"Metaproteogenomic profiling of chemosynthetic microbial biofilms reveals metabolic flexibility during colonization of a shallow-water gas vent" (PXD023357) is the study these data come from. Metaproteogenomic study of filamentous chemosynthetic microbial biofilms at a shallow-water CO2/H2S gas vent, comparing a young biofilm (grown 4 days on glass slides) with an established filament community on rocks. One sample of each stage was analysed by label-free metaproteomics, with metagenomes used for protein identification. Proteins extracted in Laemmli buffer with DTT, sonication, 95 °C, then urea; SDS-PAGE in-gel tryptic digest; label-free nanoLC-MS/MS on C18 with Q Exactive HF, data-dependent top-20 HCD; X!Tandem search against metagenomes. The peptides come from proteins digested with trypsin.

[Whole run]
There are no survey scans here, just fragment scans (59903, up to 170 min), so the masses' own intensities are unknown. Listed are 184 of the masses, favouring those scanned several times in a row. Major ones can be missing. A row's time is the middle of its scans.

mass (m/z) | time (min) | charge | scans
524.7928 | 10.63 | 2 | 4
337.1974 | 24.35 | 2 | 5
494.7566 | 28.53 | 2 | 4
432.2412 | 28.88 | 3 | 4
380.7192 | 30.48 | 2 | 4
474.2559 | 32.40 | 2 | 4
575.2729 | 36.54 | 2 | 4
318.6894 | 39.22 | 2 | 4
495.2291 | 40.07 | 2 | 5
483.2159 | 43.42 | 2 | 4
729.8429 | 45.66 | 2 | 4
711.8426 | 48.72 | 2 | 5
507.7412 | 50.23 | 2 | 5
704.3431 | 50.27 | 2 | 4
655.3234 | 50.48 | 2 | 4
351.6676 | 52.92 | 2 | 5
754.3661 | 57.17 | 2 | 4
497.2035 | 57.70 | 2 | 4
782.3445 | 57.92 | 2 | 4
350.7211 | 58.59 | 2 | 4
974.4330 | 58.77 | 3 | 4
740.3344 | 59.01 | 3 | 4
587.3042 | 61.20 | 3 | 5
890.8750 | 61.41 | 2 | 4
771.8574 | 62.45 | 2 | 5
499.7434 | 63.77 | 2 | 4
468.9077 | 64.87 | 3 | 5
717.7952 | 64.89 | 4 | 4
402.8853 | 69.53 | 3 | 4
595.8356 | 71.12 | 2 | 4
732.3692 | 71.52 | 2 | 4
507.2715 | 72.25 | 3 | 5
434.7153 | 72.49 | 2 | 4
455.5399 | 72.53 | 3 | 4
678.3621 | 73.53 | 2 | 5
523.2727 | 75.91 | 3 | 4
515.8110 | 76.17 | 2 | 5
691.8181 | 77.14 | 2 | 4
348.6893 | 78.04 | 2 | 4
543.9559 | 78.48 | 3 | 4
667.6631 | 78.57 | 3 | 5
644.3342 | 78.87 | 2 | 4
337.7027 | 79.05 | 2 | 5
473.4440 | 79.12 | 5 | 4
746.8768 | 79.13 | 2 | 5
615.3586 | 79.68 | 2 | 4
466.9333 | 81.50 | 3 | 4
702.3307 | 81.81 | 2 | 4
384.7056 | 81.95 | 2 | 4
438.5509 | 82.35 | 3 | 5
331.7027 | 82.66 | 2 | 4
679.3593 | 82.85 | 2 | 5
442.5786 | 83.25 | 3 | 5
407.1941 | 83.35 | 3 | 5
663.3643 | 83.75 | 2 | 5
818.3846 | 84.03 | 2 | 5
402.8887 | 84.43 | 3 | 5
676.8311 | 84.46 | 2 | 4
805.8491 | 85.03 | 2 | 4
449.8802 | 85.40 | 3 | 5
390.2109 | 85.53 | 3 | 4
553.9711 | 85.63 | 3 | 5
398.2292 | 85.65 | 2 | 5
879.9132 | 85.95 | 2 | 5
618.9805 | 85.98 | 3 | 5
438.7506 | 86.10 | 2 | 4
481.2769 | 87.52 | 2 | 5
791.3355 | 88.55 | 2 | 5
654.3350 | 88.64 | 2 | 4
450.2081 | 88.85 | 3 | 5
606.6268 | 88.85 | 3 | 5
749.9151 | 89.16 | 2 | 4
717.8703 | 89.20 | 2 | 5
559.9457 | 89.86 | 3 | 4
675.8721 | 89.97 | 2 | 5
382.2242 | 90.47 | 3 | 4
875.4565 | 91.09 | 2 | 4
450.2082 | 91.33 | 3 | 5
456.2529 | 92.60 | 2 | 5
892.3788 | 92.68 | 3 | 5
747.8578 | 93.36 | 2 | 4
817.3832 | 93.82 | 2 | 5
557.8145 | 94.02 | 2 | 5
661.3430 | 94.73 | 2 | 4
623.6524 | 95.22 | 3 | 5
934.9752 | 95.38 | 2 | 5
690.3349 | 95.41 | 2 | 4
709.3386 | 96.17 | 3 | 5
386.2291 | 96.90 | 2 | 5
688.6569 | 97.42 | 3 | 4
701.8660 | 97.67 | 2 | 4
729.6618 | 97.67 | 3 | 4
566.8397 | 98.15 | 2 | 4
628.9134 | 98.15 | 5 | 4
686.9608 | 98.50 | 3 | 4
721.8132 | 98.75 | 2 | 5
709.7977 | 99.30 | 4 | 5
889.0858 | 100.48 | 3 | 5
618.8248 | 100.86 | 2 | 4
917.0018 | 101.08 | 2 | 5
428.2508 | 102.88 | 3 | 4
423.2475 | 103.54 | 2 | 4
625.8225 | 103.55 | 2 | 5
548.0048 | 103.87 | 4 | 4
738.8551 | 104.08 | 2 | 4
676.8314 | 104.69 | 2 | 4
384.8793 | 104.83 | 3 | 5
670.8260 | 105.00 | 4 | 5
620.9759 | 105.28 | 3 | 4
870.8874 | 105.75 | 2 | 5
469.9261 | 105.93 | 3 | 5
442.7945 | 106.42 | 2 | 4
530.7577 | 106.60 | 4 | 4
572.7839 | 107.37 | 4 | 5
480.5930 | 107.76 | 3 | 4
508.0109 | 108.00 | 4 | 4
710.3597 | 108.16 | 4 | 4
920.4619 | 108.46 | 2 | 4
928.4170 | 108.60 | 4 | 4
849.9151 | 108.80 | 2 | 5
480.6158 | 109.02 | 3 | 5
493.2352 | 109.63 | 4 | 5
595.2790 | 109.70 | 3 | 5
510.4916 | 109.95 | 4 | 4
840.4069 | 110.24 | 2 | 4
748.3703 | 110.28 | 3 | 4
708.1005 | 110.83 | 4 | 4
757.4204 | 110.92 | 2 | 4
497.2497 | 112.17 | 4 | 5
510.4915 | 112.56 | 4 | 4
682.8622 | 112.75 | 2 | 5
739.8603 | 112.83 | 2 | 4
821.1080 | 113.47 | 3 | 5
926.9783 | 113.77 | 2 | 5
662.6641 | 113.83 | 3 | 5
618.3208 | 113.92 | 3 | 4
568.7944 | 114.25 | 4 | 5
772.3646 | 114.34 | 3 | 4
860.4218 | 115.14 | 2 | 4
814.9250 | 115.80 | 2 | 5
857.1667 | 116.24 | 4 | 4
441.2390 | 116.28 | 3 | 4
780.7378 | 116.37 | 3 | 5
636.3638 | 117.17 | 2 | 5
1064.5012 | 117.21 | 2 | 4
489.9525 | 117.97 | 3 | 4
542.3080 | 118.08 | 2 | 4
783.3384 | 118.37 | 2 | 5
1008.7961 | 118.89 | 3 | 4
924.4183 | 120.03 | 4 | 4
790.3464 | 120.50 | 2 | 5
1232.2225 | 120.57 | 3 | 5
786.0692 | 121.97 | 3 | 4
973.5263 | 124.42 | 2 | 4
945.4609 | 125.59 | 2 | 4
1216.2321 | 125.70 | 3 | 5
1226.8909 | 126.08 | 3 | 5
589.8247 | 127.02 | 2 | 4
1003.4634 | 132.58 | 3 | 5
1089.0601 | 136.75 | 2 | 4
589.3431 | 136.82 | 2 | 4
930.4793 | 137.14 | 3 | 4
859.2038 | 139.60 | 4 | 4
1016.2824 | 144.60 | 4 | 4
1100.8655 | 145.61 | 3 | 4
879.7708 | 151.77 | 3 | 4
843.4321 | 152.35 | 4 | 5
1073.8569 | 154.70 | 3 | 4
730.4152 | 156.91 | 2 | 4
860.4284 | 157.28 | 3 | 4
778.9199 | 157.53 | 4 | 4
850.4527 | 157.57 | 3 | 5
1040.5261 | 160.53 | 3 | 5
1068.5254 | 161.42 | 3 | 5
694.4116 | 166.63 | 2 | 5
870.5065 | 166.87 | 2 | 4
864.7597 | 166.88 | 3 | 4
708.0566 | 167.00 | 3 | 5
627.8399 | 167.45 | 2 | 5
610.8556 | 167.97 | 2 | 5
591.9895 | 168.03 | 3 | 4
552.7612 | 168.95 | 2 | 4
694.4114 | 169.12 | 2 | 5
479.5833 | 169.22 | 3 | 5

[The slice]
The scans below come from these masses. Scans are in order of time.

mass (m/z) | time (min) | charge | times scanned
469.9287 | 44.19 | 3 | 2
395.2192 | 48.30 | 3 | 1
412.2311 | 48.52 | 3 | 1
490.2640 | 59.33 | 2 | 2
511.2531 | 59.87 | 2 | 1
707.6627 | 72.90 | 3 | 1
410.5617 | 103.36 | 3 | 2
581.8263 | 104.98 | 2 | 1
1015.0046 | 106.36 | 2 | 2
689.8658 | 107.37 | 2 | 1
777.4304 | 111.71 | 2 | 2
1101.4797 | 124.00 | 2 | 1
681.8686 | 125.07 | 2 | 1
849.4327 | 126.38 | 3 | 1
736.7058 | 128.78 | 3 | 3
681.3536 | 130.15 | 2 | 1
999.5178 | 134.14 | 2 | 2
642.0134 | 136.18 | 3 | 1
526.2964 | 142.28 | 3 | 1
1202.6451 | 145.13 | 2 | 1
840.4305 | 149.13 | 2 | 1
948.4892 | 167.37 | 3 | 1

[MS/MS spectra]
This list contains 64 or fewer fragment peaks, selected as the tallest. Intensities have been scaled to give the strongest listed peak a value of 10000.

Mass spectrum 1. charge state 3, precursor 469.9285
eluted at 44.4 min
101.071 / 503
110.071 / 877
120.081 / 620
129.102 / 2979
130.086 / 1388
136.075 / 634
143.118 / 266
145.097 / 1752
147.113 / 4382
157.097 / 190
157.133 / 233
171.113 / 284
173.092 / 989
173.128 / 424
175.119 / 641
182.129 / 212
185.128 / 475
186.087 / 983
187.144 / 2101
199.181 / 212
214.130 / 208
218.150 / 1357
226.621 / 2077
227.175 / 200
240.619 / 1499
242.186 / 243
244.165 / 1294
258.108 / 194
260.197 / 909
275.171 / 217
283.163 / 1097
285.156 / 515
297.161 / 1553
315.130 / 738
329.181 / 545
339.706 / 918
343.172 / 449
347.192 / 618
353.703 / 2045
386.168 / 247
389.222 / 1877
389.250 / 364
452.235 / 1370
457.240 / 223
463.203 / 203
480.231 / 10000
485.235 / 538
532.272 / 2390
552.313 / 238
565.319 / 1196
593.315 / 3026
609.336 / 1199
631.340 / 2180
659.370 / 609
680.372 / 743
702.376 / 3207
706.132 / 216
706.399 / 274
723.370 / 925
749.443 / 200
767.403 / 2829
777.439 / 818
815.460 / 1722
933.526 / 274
Proposed peptides:
  GREHILAVGQEAK - 99%
Assigned peaks: 101.071 -> Imm-Q | 110.071 -> Imm-H | 129.102 -> y1-H2O | 130.086 -> y1-NH3 | 143.118 -> internal AV-CO | 147.113 -> y1 | 157.097 -> internal VG | 157.133 -> internal LA-CO | 171.113 -> internal AV | 185.128 -> internal LA | 186.087 -> internal GQ | 199.181 -> internal IL-CO | 214.130 -> b2 | 218.150 -> y2 | 227.175 -> internal IL | 240.619 -> b4 2+ | 258.108 -> internal QE | 285.156 -> internal VGQ | 297.161 -> b5 2+ | 315.130 -> internal GQE | 329.181 -> y3-H2O | 343.172 -> b3 | 347.192 -> y3 | 353.703 -> b6 2+ | 386.168 -> internal GQEA | 389.222 -> b7 2+ | 452.235 -> a4 | 457.240 -> y4-H2O | 463.203 -> b4-NH3 | 480.231 -> b4 | 532.272 -> y5 | 565.319 -> a5 | 593.315 -> b5 | 631.340 -> y6 | 702.376 -> y7 | 706.399 -> b6 | 749.443 -> a7 | 777.439 -> b7 | 815.460 -> y8 | 933.526 -> b9
Another precursor seems to contribute: TASAGYLTR, 2+, precursor 470.25. Ions: 173.092 -> b2 | 175.119 -> y1 | 389.250 -> y3 | 552.313 -> y4 | 609.336 -> y5 | 680.372 -> y6 | 767.403 -> y7

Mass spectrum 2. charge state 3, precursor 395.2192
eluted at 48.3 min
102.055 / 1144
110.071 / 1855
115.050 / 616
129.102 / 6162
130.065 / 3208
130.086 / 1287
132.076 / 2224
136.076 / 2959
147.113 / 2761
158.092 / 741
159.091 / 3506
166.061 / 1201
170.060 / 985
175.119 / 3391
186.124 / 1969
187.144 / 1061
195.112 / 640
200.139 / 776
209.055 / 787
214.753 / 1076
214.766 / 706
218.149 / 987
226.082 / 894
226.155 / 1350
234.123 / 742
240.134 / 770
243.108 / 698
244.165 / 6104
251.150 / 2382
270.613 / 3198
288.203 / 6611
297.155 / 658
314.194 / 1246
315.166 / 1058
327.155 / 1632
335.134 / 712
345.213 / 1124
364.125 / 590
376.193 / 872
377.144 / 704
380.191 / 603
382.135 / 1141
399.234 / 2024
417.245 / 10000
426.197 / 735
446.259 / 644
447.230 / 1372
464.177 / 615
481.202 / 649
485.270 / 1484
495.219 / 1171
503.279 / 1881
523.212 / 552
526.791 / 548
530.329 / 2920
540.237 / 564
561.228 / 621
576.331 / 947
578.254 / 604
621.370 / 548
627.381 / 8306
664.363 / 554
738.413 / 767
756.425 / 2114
Proposed peptides:
  NQGKEPLELR - 99%
Assigned peaks: 102.055 -> Imm-E | 158.092 -> y1-NH3 | 175.119 -> y1 | 226.082 -> b2-NH3 | 243.108 -> b2 | 288.203 -> y2 | 297.155 -> internal GKE-H2O | 314.194 -> y5 2+ | 315.166 -> internal GKE | 399.234 -> y3-H2O | 417.245 -> y3 | 526.791 -> y9-NH3 2+ | 530.329 -> y4 | 540.237 -> b5-NH3 | 627.381 -> y5 | 738.413 -> y6-H2O | 756.425 -> y6

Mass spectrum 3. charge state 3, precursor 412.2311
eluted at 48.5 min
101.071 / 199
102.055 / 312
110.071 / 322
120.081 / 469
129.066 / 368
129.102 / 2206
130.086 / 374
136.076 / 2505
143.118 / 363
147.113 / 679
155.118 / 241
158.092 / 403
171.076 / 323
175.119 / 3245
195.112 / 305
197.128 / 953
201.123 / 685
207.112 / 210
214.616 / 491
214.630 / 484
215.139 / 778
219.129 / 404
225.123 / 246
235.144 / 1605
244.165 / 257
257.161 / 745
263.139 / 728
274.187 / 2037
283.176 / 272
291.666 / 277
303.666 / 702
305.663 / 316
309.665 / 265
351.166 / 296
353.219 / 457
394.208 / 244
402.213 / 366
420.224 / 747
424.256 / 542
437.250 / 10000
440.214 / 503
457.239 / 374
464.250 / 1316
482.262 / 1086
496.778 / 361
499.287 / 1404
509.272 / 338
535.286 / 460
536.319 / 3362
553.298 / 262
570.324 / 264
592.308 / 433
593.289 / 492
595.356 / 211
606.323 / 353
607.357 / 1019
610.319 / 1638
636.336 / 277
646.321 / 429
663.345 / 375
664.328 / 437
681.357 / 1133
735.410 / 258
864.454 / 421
Proposed peptides:
  EIKEQAVYVR - 99%
Assigned peaks: 101.071 -> Imm-Q | 102.055 -> a1 | 136.076 -> Imm-Y | 158.092 -> y1-NH3 | 175.119 -> y1 | 215.139 -> a2 | 219.129 -> y3 2+ | 225.123 -> b2-H2O | 235.144 -> internal VY-CO | 257.161 -> y2-NH3 | 263.139 -> internal VY | 274.187 -> y2 | 305.663 -> b5-H2O 2+ | 353.219 -> b3-H2O | 420.224 -> y3-NH3 | 437.250 -> y3 | 457.239 -> internal KEQA | 482.262 -> b4-H2O | 496.778 -> y8 2+ | 499.287 -> internal IKEQ | 536.319 -> y4 | 607.357 -> y5 | 610.319 -> b5-H2O | 681.357 -> b6-H2O | 735.410 -> y6 | 864.454 -> y7

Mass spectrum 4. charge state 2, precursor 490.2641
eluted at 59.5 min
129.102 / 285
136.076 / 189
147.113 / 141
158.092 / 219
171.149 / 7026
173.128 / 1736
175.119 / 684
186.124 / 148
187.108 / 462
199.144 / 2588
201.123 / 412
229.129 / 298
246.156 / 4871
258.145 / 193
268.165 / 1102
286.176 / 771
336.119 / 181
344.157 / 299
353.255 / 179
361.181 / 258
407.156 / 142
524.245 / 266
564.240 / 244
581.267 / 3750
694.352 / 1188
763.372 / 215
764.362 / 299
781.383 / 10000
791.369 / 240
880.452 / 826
Proposed peptides:
  VVSIGYDAR - 99%
Assigned peaks: 136.076 -> Imm-Y | 158.092 -> y1-NH3 | 171.149 -> a2 | 173.128 -> internal SI-CO | 175.119 -> y1 | 187.108 -> internal VS | 199.144 -> b2 | 201.123 -> internal SI | 229.129 -> y2-NH3 | 246.156 -> y2 | 258.145 -> internal SIG | 268.165 -> b3-H2O | 286.176 -> b3 | 336.119 -> internal GYD | 344.157 -> y3-NH3 | 361.181 -> y3 | 407.156 -> internal GYDA | 524.245 -> y4 | 564.240 -> y5-NH3 | 581.267 -> y5 | 694.352 -> y6 | 763.372 -> y7-H2O | 764.362 -> y7-NH3 | 781.383 -> y7 | 880.452 -> y8

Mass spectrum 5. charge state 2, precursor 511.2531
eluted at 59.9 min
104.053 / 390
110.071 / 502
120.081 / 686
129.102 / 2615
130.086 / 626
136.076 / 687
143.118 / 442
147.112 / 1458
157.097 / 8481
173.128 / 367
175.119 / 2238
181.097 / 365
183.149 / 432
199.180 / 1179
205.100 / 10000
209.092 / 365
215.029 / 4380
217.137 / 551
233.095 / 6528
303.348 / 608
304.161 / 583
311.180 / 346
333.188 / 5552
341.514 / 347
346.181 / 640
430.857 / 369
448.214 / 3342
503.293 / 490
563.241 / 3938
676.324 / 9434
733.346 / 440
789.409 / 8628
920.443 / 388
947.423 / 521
Proposed peptides:
  TMILDDGTR - 99%
Assigned peaks: 104.053 -> Imm-M | 175.119 -> y1 | 205.100 -> a2 | 233.095 -> b2 | 333.188 -> y3 | 346.181 -> b3 | 448.214 -> y4 | 563.241 -> y5 | 676.324 -> y6 | 789.409 -> y7 | 920.443 -> y8

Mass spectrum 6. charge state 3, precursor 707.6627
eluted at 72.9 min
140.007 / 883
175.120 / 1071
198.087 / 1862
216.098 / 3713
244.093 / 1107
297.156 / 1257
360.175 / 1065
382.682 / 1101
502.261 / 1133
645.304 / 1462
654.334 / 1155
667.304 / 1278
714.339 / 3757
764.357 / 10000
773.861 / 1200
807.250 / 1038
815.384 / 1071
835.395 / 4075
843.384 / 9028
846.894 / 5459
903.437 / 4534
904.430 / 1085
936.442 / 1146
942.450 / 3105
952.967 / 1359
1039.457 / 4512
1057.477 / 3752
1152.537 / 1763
Proposed peptides:
  AREELDEVDQTAPNFN[+0.9840]GSK - 65%
  AREELDEVDQTAPN[+0.9840]FNGSK - 20%
Assigned peaks (best match): 216.098 -> internal DQ-CO | 244.093 -> internal DQ | 382.682 -> y7 2+ | 667.304 -> y6 | 714.339 -> b6 | 764.357 -> y7 | 815.384 -> a7 | 835.395 -> y8 | 843.384 -> b7 | 936.442 -> y9 | 942.450 -> b8 | 1057.477 -> b9

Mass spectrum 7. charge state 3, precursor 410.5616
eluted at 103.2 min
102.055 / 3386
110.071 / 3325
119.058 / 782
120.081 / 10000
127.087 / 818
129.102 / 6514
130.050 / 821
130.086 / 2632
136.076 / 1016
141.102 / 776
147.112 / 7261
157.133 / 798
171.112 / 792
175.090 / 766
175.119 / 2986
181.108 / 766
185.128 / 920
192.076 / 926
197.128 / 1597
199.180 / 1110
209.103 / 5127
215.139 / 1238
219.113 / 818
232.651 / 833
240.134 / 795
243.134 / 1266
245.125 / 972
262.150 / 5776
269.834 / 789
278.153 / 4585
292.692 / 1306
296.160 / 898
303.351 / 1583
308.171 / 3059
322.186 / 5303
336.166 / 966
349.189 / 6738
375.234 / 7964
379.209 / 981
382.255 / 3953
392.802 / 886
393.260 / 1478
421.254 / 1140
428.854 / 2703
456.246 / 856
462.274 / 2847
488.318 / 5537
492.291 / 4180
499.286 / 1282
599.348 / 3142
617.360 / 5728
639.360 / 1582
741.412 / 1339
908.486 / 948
Proposed peptides:
  IAHVAFEIAMK - 99%
Assigned peaks: 102.055 -> Imm-E | 110.071 -> Imm-H | 120.081 -> Imm-F | 129.102 -> y1-H2O | 130.086 -> y1-NH3 | 147.112 -> y1 | 157.133 -> a2 | 185.128 -> b2 | 278.153 -> y2 | 296.160 -> y5 2+ | 308.171 -> internal AHV | 322.186 -> b3 | 349.189 -> y3 | 379.209 -> internal AHVA | 393.260 -> a4 | 421.254 -> b4 | 462.274 -> y4 | 492.291 -> b5 | 639.360 -> b6 | 908.486 -> y8

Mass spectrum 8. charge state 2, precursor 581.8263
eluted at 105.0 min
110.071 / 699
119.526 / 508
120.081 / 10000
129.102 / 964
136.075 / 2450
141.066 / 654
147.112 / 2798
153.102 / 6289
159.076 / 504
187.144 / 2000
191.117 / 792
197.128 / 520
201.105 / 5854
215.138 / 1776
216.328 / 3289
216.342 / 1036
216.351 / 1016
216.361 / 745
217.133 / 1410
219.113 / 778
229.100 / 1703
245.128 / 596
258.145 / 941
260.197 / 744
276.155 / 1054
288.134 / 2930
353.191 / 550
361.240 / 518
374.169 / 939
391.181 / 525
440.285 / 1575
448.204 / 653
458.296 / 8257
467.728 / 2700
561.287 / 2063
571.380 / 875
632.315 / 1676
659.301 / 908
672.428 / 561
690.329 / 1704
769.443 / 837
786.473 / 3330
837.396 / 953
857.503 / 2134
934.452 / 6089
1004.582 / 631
Proposed peptides:
  GTFANTLPTLK - 99%
Assigned peaks: 120.081 -> Imm-F | 129.102 -> y1-H2O | 141.066 -> b2-H2O | 147.112 -> y1 | 159.076 -> b2 | 187.144 -> internal TL-CO | 191.117 -> internal FA-CO | 197.128 -> internal TL-H2O | 215.138 -> internal TL | 219.113 -> internal FA | 260.197 -> y2 | 288.134 -> b3-H2O | 361.240 -> y3 | 440.285 -> y4-H2O | 458.296 -> y4 | 571.380 -> y5 | 672.428 -> y6 | 769.443 -> y7-NH3 | 786.473 -> y7 | 857.503 -> y8 | 1004.582 -> y9

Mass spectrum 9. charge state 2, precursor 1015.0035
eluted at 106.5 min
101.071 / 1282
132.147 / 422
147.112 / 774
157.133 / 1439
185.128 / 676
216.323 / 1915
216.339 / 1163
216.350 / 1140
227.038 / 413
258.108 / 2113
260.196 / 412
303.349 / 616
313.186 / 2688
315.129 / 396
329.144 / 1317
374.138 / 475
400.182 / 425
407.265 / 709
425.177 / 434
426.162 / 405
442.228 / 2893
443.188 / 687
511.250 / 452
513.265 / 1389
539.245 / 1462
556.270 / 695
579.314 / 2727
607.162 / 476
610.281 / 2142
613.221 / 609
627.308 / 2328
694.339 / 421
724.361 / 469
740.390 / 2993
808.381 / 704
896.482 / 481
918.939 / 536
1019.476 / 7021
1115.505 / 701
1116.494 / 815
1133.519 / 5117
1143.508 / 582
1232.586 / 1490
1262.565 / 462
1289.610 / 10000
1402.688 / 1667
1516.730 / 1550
Proposed peptides:
  AIQEANIGVNPNNDGDFIK - 99%
Assigned peaks: 101.071 -> Imm-Q | 147.112 -> y1 | 157.133 -> a2 | 185.128 -> b2 | 258.108 -> internal QE | 260.196 -> y2 | 313.186 -> b3 | 315.129 -> internal EAN | 329.144 -> internal QEA | 407.265 -> y3 | 442.228 -> b4 | 443.188 -> internal QEAN | 513.265 -> b5 | 579.314 -> y5 | 610.281 -> b6-NH3 | 613.221 -> internal PNNDGD | 627.308 -> b6 | 694.339 -> y6 | 740.390 -> b7 | 808.381 -> y7 | 896.482 -> b9 | 1019.476 -> y9 | 1115.505 -> y10-H2O | 1116.494 -> y10-NH3 | 1133.519 -> y10 | 1232.586 -> y11 | 1289.610 -> y12 | 1402.688 -> y13 | 1516.730 -> y14

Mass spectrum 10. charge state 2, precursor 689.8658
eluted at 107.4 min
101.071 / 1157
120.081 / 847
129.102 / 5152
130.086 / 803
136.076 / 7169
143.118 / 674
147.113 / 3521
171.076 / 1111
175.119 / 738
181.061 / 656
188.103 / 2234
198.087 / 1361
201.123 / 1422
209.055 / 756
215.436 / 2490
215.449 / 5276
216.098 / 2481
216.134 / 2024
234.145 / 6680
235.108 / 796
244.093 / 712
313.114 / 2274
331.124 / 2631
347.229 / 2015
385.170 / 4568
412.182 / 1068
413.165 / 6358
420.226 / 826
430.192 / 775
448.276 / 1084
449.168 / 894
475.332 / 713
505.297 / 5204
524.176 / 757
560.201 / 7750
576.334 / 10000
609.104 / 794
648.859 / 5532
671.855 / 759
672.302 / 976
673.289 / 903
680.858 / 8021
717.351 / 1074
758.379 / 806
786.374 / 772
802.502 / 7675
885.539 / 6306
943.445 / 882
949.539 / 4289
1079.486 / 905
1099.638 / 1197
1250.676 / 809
Proposed peptides:
  QSDVM[+15.9949]ILAGTLSK - 99%
Assigned peaks: 101.071 -> a1 | 129.102 -> y1-H2O | 130.086 -> y1-NH3 | 147.113 -> y1 | 188.103 -> a2 | 198.087 -> b2-H2O | 201.123 -> internal LS | 216.098 -> b2 | 216.134 -> y2-H2O | 234.145 -> y2 | 313.114 -> b3-H2O | 331.124 -> b3 | 347.229 -> y3 | 412.182 -> b4-H2O | 413.165 -> b4-NH3 | 430.192 -> b4 | 448.276 -> y4 | 449.168 -> internal SDVM[+15.9949] | 505.297 -> y5 | 560.201 -> b5-NH3 | 576.334 -> y6 | 672.302 -> b6-H2O | 673.289 -> b6-NH3 | 680.858 -> precursor-H2O 2+ | 786.374 -> b7-NH3 | 802.502 -> y8 | 885.539 -> y9-CH4SO | 949.539 -> y9 | 1099.638 -> y11-CH4SO | 1250.676 -> y12

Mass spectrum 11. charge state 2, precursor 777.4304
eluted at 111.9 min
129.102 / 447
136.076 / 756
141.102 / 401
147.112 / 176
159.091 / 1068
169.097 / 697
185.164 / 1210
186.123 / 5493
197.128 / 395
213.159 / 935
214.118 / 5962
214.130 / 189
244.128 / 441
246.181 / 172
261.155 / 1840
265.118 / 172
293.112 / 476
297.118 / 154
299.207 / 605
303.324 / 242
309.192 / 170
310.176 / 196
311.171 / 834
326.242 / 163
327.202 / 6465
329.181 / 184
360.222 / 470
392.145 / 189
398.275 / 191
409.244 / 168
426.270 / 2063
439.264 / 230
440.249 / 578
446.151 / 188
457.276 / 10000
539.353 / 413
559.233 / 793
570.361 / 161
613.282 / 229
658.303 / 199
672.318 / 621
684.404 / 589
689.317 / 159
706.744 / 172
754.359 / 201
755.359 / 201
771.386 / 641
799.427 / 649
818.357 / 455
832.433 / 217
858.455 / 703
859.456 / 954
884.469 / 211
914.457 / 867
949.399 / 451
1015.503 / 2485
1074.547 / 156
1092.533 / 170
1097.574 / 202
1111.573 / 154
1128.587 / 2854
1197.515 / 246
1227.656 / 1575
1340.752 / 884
Proposed peptides:
  NVLVITDDNIPVNK - 99%
Assigned peaks: 129.102 -> y1-H2O | 147.112 -> y1 | 185.164 -> internal VL-CO | 186.123 -> a2 | 197.128 -> internal PV | 213.159 -> internal VL | 214.118 -> b2 | 244.128 -> y2-NH3 | 261.155 -> y2 | 299.207 -> a3 | 309.192 -> b3-H2O | 310.176 -> b3-NH3 | 311.171 -> internal PVN | 326.242 -> internal LVI | 327.202 -> b3 | 360.222 -> y3 | 398.275 -> a4 | 409.244 -> b4-NH3 | 426.270 -> b4 | 439.264 -> y4-H2O | 440.249 -> y4-NH3 | 446.151 -> internal TDDN | 457.276 -> y4 | 539.353 -> b5 | 570.361 -> y5 | 684.404 -> y6 | 799.427 -> y7 | 914.457 -> y8 | 1015.503 -> y9 | 1097.574 -> b10 | 1128.587 -> y10 | 1227.656 -> y11

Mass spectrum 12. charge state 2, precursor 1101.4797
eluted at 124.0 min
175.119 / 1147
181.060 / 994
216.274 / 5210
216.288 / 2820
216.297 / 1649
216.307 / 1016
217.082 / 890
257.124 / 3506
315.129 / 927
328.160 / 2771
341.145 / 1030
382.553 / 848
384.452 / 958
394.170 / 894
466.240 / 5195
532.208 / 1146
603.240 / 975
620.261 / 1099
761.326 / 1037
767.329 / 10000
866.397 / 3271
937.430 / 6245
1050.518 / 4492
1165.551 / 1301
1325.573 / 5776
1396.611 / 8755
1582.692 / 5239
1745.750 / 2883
Proposed peptides:
  AANAEYWACDIAVGEDGQYR - 70%
  AANAEYWACDIAGVEDGQYR - 15%
Assigned peaks (best match): 175.119 -> y1 | 257.124 -> b3 | 315.129 -> internal NAE | 328.160 -> b4 | 466.240 -> y3 | 603.240 -> b6-NH3 | 620.261 -> b6 | 767.329 -> y6 | 1325.573 -> y12 | 1396.611 -> y13 | 1582.692 -> y14 | 1745.750 -> y15

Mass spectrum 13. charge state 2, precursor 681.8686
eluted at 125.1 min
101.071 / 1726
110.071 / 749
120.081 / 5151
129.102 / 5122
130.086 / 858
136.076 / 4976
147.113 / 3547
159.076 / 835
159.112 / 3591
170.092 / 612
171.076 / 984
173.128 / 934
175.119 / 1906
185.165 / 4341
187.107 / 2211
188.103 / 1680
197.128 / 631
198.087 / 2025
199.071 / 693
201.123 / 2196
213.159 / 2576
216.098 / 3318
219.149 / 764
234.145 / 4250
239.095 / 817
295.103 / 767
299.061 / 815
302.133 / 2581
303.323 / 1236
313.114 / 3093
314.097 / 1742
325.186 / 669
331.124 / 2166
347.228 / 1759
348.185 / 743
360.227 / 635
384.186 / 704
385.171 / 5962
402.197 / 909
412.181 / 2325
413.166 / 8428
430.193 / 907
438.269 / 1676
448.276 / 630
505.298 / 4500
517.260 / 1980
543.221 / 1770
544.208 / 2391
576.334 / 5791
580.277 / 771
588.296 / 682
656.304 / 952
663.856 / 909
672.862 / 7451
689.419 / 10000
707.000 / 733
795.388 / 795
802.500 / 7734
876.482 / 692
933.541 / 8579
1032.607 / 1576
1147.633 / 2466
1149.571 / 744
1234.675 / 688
Against scan 10, this peptide measures about 15.99 Da lighter. Recurring here: that scan's b4, y1, y2, y3, y4, y5, y6 and y8. Shifted by that mass: scan 10's y9 to 933.541, y12 to 1234.675.
Proposed peptides:
  QSDVMILAGTLSK - 99%
Assigned peaks: 101.071 -> a1 | 129.102 -> y1-H2O | 130.086 -> y1-NH3 | 147.113 -> y1 | 159.076 -> internal GT | 173.128 -> internal LS-CO | 188.103 -> a2 | 198.087 -> b2-H2O | 199.071 -> b2-NH3 | 201.123 -> internal LS | 216.098 -> b2 | 234.145 -> y2 | 302.133 -> internal SDV | 313.114 -> b3-H2O | 314.097 -> b3-NH3 | 331.124 -> b3 | 347.228 -> y3 | 402.197 -> a4 | 412.181 -> b4-H2O | 413.166 -> b4-NH3 | 430.193 -> b4 | 448.276 -> y4 | 505.298 -> y5 | 543.221 -> b5-H2O | 544.208 -> b5-NH3 | 576.334 -> y6 | 656.304 -> b6-H2O | 672.862 -> precursor-H2O 2+ | 689.419 -> y7 | 802.500 -> y8 | 933.541 -> y9 | 1032.607 -> y10 | 1147.633 -> y11 | 1234.675 -> y12

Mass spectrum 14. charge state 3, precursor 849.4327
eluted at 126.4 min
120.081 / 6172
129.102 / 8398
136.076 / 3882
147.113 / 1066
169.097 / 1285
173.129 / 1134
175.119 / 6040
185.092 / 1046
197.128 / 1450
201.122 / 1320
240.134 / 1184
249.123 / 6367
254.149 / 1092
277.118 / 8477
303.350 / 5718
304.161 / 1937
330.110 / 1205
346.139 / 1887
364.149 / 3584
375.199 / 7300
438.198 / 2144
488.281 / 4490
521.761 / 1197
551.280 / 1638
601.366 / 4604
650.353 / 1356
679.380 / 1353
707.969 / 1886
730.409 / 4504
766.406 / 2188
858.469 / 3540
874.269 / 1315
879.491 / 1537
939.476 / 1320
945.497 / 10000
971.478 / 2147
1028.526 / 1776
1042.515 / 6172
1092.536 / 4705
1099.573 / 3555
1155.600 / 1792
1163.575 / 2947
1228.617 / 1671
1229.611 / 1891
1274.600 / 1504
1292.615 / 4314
Proposed peptides:
  FESIKPPQDIVEAM[+15.9949]SQEIIAER - 99%
Assigned peaks: 120.081 -> Imm-F | 173.129 -> internal SI-CO | 175.119 -> y1 | 201.122 -> internal SI | 249.123 -> a2 | 277.118 -> b2 | 304.161 -> y2 | 346.139 -> b3-H2O | 364.149 -> b3 | 375.199 -> y3 | 438.198 -> internal PPQD | 488.281 -> y4 | 521.761 -> b9 2+ | 551.280 -> internal PPQDI | 601.366 -> y5 | 650.353 -> internal PPQDIV | 730.409 -> y6 | 858.469 -> y7 | 939.476 -> y17-CH4SO 2+ | 945.497 -> y8 | 971.478 -> y17 2+ | 1042.515 -> b9 | 1092.536 -> y9 | 1099.573 -> y10-CH4SO | 1155.600 -> b10 | 1163.575 -> y10 | 1228.617 -> y11-CH4SO | 1229.611 -> y11-CH4SO isotope | 1274.600 -> y11-H2O | 1292.615 -> y11

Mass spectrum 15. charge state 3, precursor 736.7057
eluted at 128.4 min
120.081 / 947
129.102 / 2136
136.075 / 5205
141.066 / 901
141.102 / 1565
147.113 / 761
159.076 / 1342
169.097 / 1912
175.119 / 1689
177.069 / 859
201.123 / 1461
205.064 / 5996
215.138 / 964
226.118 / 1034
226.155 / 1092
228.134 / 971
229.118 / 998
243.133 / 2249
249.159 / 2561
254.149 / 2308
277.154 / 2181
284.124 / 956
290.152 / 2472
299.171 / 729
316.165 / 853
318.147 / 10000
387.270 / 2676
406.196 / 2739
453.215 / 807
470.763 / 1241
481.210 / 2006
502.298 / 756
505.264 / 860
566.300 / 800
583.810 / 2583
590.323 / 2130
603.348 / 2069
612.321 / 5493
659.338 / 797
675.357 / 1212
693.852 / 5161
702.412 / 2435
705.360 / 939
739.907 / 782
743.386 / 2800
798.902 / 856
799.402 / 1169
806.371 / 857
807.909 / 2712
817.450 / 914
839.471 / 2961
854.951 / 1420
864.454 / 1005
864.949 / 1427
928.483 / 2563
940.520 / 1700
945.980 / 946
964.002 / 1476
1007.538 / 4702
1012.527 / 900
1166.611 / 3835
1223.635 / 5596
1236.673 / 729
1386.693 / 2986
Proposed peptides:
  M[+15.9949]GLYIEVYGPETHVTDIVR - 99%
Assigned peaks: 136.075 -> Imm-Y | 141.066 -> b2-CH4SO | 175.119 -> y1 | 177.069 -> a2 | 201.123 -> internal VT | 205.064 -> b2 | 215.138 -> internal IE-CO | 229.118 -> internal EV | 243.133 -> internal IE | 249.159 -> internal LY-CO | 254.149 -> b3-CH4SO | 277.154 -> internal LY | 284.124 -> internal GPE | 290.152 -> a3 | 318.147 -> b3 | 387.270 -> y3 | 406.196 -> internal YIE | 453.215 -> a4 | 470.763 -> y8 2+ | 481.210 -> b4 | 502.298 -> y4 | 505.264 -> internal YIEV | 583.810 -> y10 2+ | 603.348 -> y5 | 612.321 -> y11 2+ | 659.338 -> b6-CH4SO | 693.852 -> y12 2+ | 702.412 -> y6 | 743.386 -> y13 2+ | 798.902 -> y14-H2O 2+ | 799.402 -> y14-H2O 2+ isotope | 807.909 -> y14 2+ | 839.471 -> y7 | 864.454 -> y15 2+ | 864.949 -> y15 2+ isotope | 940.520 -> y8 | 945.980 -> y16 2+ | 1166.611 -> y10 | 1223.635 -> y11 | 1386.693 -> y12

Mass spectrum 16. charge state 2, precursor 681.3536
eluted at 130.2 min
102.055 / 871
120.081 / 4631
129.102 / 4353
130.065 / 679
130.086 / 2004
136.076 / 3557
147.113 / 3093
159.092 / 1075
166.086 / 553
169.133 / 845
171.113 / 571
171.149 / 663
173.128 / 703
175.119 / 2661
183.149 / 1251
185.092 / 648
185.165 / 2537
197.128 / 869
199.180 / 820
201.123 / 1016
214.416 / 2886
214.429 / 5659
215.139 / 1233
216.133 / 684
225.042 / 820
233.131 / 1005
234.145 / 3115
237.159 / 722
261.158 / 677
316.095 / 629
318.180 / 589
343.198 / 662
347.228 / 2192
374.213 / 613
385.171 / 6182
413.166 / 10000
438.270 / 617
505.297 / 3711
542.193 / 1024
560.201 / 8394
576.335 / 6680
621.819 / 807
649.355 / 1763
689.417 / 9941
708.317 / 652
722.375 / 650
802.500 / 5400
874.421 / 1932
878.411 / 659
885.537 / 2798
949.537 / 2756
Compared with scan 10, this peptide measures about 17.02 Da lighter. Shared peaks include that scan's y1, y2, y3, y5, y6, y8 and y9. Moved by the same mass: that scan's b4 to 413.166.
Proposed peptides:
  [-17.0265]-QSDVM[+15.9949]ILAGTLSK - 99%
Assigned peaks: 129.102 -> y1-H2O | 130.086 -> y1-NH3 | 147.113 -> y1 | 173.128 -> internal LS-CO | 197.128 -> internal TL-H2O | 201.123 -> internal LS | 215.139 -> internal TL | 216.133 -> y2-H2O | 234.145 -> y2 | 343.198 -> internal LAGT | 347.228 -> y3 | 385.171 -> a4 | 413.166 -> b4 | 505.297 -> y5 | 542.193 -> b5-H2O | 560.201 -> b5 | 576.335 -> y6 | 649.355 -> precursor-CH4SO 2+ | 689.417 -> y7 | 722.375 -> b7-CH4SO | 802.500 -> y8 | 885.537 -> y9-CH4SO | 949.537 -> y9

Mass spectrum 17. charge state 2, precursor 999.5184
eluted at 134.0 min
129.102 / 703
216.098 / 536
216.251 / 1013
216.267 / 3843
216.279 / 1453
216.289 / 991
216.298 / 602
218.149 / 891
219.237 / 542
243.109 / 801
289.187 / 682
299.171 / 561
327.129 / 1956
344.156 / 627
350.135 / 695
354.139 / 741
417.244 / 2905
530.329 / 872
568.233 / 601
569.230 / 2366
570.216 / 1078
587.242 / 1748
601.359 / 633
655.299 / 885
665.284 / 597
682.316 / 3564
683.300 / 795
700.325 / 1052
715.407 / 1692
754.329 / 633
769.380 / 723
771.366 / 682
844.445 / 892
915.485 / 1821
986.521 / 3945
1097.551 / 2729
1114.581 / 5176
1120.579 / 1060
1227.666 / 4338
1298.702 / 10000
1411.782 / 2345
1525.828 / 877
Proposed peptides:
  ESQQNIAIQAAENAIQAAK - 99%
Assigned peaks: 129.102 -> y1-H2O | 216.098 -> internal SQ | 218.149 -> y2 | 243.109 -> internal QN | 289.187 -> y3 | 299.171 -> internal NIA | 327.129 -> b3-H2O | 344.156 -> internal SQQ | 417.244 -> y4 | 530.329 -> y5 | 569.230 -> b5-H2O | 570.216 -> b5-NH3 | 587.242 -> b5 | 601.359 -> y6 | 682.316 -> b6-H2O | 683.300 -> b6-NH3 | 700.325 -> b6 | 715.407 -> y7 | 754.329 -> b7-NH3 | 771.366 -> b7 | 844.445 -> y8 | 915.485 -> y9 | 986.521 -> y10 | 1097.551 -> y11-NH3 | 1114.581 -> y11 | 1227.666 -> y12 | 1298.702 -> y13 | 1411.782 -> y14 | 1525.828 -> y15

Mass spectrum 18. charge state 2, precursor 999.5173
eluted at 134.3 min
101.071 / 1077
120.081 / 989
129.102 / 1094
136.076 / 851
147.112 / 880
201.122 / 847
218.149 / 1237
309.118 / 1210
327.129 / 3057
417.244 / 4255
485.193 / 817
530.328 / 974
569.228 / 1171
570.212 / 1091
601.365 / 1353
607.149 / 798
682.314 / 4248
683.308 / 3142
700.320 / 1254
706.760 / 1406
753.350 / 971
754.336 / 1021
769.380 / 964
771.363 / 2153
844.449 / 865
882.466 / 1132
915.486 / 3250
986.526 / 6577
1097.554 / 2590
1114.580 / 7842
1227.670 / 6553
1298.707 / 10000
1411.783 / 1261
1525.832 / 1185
The same precursor as scan 17 and at about the same time. Shared peaks include that scan's y8, y9, y10, y11, y12, y13, y14 and y15.
Proposed peptides:
  ESQQNIAIQAAENAIQAAK - 99%
Assigned peaks: 101.071 -> Imm-Q | 129.102 -> y1-H2O | 147.112 -> y1 | 201.122 -> y2-NH3 | 218.149 -> y2 | 327.129 -> b3-H2O | 417.244 -> y4 | 530.328 -> y5 | 569.228 -> b5-H2O | 570.212 -> b5-NH3 | 601.365 -> y6 | 682.314 -> b6-H2O | 700.320 -> b6 | 753.350 -> b7-H2O | 754.336 -> b7-NH3 | 771.363 -> b7 | 844.449 -> y8 | 882.466 -> y17-H2O 2+ | 915.486 -> y9 | 986.526 -> y10 | 1097.554 -> y11-NH3 | 1114.580 -> y11 | 1227.670 -> y12 | 1298.707 -> y13 | 1411.783 -> y14 | 1525.832 -> y15

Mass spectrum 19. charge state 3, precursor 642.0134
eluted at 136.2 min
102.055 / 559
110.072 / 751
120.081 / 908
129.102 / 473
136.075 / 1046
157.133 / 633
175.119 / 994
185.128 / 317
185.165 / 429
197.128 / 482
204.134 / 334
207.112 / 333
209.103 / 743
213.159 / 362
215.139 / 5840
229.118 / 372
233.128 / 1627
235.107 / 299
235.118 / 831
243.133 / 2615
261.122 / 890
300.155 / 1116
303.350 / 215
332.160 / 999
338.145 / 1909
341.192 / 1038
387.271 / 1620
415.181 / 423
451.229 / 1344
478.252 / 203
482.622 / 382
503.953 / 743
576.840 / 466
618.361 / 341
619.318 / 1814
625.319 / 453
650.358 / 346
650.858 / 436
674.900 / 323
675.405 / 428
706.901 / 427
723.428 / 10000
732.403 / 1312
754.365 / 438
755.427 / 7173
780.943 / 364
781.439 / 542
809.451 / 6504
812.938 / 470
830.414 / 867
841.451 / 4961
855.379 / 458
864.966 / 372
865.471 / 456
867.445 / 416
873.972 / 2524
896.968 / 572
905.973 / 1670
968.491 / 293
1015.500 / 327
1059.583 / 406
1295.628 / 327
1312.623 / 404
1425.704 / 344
Proposed peptides: no reliable match

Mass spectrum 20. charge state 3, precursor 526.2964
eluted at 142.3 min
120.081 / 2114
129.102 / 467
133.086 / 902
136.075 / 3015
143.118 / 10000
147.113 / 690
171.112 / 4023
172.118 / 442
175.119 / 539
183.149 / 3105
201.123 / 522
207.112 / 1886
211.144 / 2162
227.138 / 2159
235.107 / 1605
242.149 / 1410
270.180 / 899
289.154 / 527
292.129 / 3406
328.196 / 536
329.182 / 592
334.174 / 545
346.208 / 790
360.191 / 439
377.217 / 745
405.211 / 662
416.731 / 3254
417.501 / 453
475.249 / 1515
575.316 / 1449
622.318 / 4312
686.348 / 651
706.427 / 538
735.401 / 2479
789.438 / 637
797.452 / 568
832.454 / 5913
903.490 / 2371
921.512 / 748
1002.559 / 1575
Proposed peptides:
  GIAYGLVAPLFEQAK - 99%
Assigned peaks: 120.081 -> Imm-F | 129.102 -> y1-H2O | 136.075 -> Imm-Y | 143.118 -> a2 | 147.113 -> y1 | 171.112 -> b2 | 183.149 -> internal PL-CO | 201.123 -> y2-NH3 | 207.112 -> internal AY-CO | 211.144 -> internal PL | 235.107 -> internal AY | 242.149 -> b3 | 270.180 -> internal GLV | 292.129 -> internal AYG | 328.196 -> y3-H2O | 329.182 -> y3-NH3 | 334.174 -> internal YGL | 346.208 -> y3 | 377.217 -> a4 | 405.211 -> b4 | 416.731 -> y7 2+ | 475.249 -> y4 | 575.316 -> b6 | 622.318 -> y5 | 686.348 -> internal PLFEQA | 735.401 -> y6 | 832.454 -> y7 | 903.490 -> y8 | 1002.559 -> y9

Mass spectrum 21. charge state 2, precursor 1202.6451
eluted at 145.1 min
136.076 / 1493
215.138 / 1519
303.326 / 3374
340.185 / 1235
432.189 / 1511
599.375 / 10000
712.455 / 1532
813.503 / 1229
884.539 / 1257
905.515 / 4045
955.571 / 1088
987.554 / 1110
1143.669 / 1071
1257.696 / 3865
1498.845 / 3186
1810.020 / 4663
Proposed peptides:
  TLGC[+57.0215]YPLTGAINSTAATLPEIIK - 99%
Assigned peaks: 136.076 -> Imm-Y | 215.138 -> b2 | 340.185 -> internal LPE | 432.189 -> b4 | 599.375 -> y5 | 712.455 -> y6 | 813.503 -> y7 | 884.539 -> y8 | 905.515 -> y18 2+ | 955.571 -> y9 | 1257.696 -> y12 | 1498.845 -> y15 | 1810.020 -> y18

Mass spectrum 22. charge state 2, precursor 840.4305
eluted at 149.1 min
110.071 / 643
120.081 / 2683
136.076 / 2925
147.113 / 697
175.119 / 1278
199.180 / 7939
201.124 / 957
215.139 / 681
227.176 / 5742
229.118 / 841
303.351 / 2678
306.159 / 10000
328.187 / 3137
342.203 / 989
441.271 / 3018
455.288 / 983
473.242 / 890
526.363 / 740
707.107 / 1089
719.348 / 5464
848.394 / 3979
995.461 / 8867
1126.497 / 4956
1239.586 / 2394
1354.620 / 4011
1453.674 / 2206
Proposed peptides:
  LIVDLMFEGGIADMR - 99%
Assigned peaks: 120.081 -> Imm-F | 175.119 -> y1 | 199.180 -> a2 | 201.124 -> internal DL-CO | 227.176 -> b2 | 229.118 -> internal DL | 306.159 -> y2 | 328.187 -> internal IVD | 441.271 -> b4 | 719.348 -> y7 | 848.394 -> y8 | 995.461 -> y9 | 1126.497 -> y10 | 1239.586 -> y11 | 1354.620 -> y12 | 1453.674 -> y13

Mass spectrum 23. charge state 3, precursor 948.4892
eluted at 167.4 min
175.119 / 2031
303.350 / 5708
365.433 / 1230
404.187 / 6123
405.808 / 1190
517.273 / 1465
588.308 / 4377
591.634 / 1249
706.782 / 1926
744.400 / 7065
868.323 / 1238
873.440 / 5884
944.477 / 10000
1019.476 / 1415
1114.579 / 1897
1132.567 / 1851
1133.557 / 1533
Proposed peptides:
  SGGLFNELSNIIAINADGIAEGVAIGGDR - 90%
Assigned peaks: 175.119 -> y1 | 404.187 -> y4 | 517.273 -> y5 | 588.308 -> y6 | 744.400 -> y8 | 873.440 -> y9 | 944.477 -> y10 | 1019.476 -> b10 | 1114.579 -> y12 | 1132.567 -> b11

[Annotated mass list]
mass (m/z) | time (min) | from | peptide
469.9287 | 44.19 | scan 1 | GREHILAVGQEAK
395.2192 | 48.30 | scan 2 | NQGKEPLELR
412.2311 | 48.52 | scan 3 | EIKEQAVYVR
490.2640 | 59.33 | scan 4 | VVSIGYDAR
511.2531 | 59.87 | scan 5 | TMILDDGTR
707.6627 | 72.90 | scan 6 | AREELDEVDQTAPNFN[+0.9840]GSK (site uncertain)
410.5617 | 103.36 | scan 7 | IAHVAFEIAMK
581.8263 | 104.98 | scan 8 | GTFANTLPTLK
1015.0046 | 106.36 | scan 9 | AIQEANIGVNPNNDGDFIK
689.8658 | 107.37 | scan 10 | QSDVM[+15.9949]ILAGTLSK
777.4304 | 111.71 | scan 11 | NVLVITDDNIPVNK
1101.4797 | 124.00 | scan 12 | AANAEYWACDIAVGEDGQYR (uncertain)
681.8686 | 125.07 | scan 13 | QSDVMILAGTLSK
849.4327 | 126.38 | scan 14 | FESIKPPQDIVEAM[+15.9949]SQEIIAER
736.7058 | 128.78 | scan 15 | M[+15.9949]GLYIEVYGPETHVTDIVR
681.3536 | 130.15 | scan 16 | [-17.0265]-QSDVM[+15.9949]ILAGTLSK
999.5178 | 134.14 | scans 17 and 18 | ESQQNIAIQAAENAIQAAK
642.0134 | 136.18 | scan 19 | unknown
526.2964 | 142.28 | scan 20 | GIAYGLVAPLFEQAK
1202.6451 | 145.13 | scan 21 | TLGC[+57.0215]YPLTGAINSTAATLPEIIK
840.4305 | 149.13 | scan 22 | LIVDLMFEGGIADMR
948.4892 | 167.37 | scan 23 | SGGLFNELSNIIAINADGIAEGVAIGGDR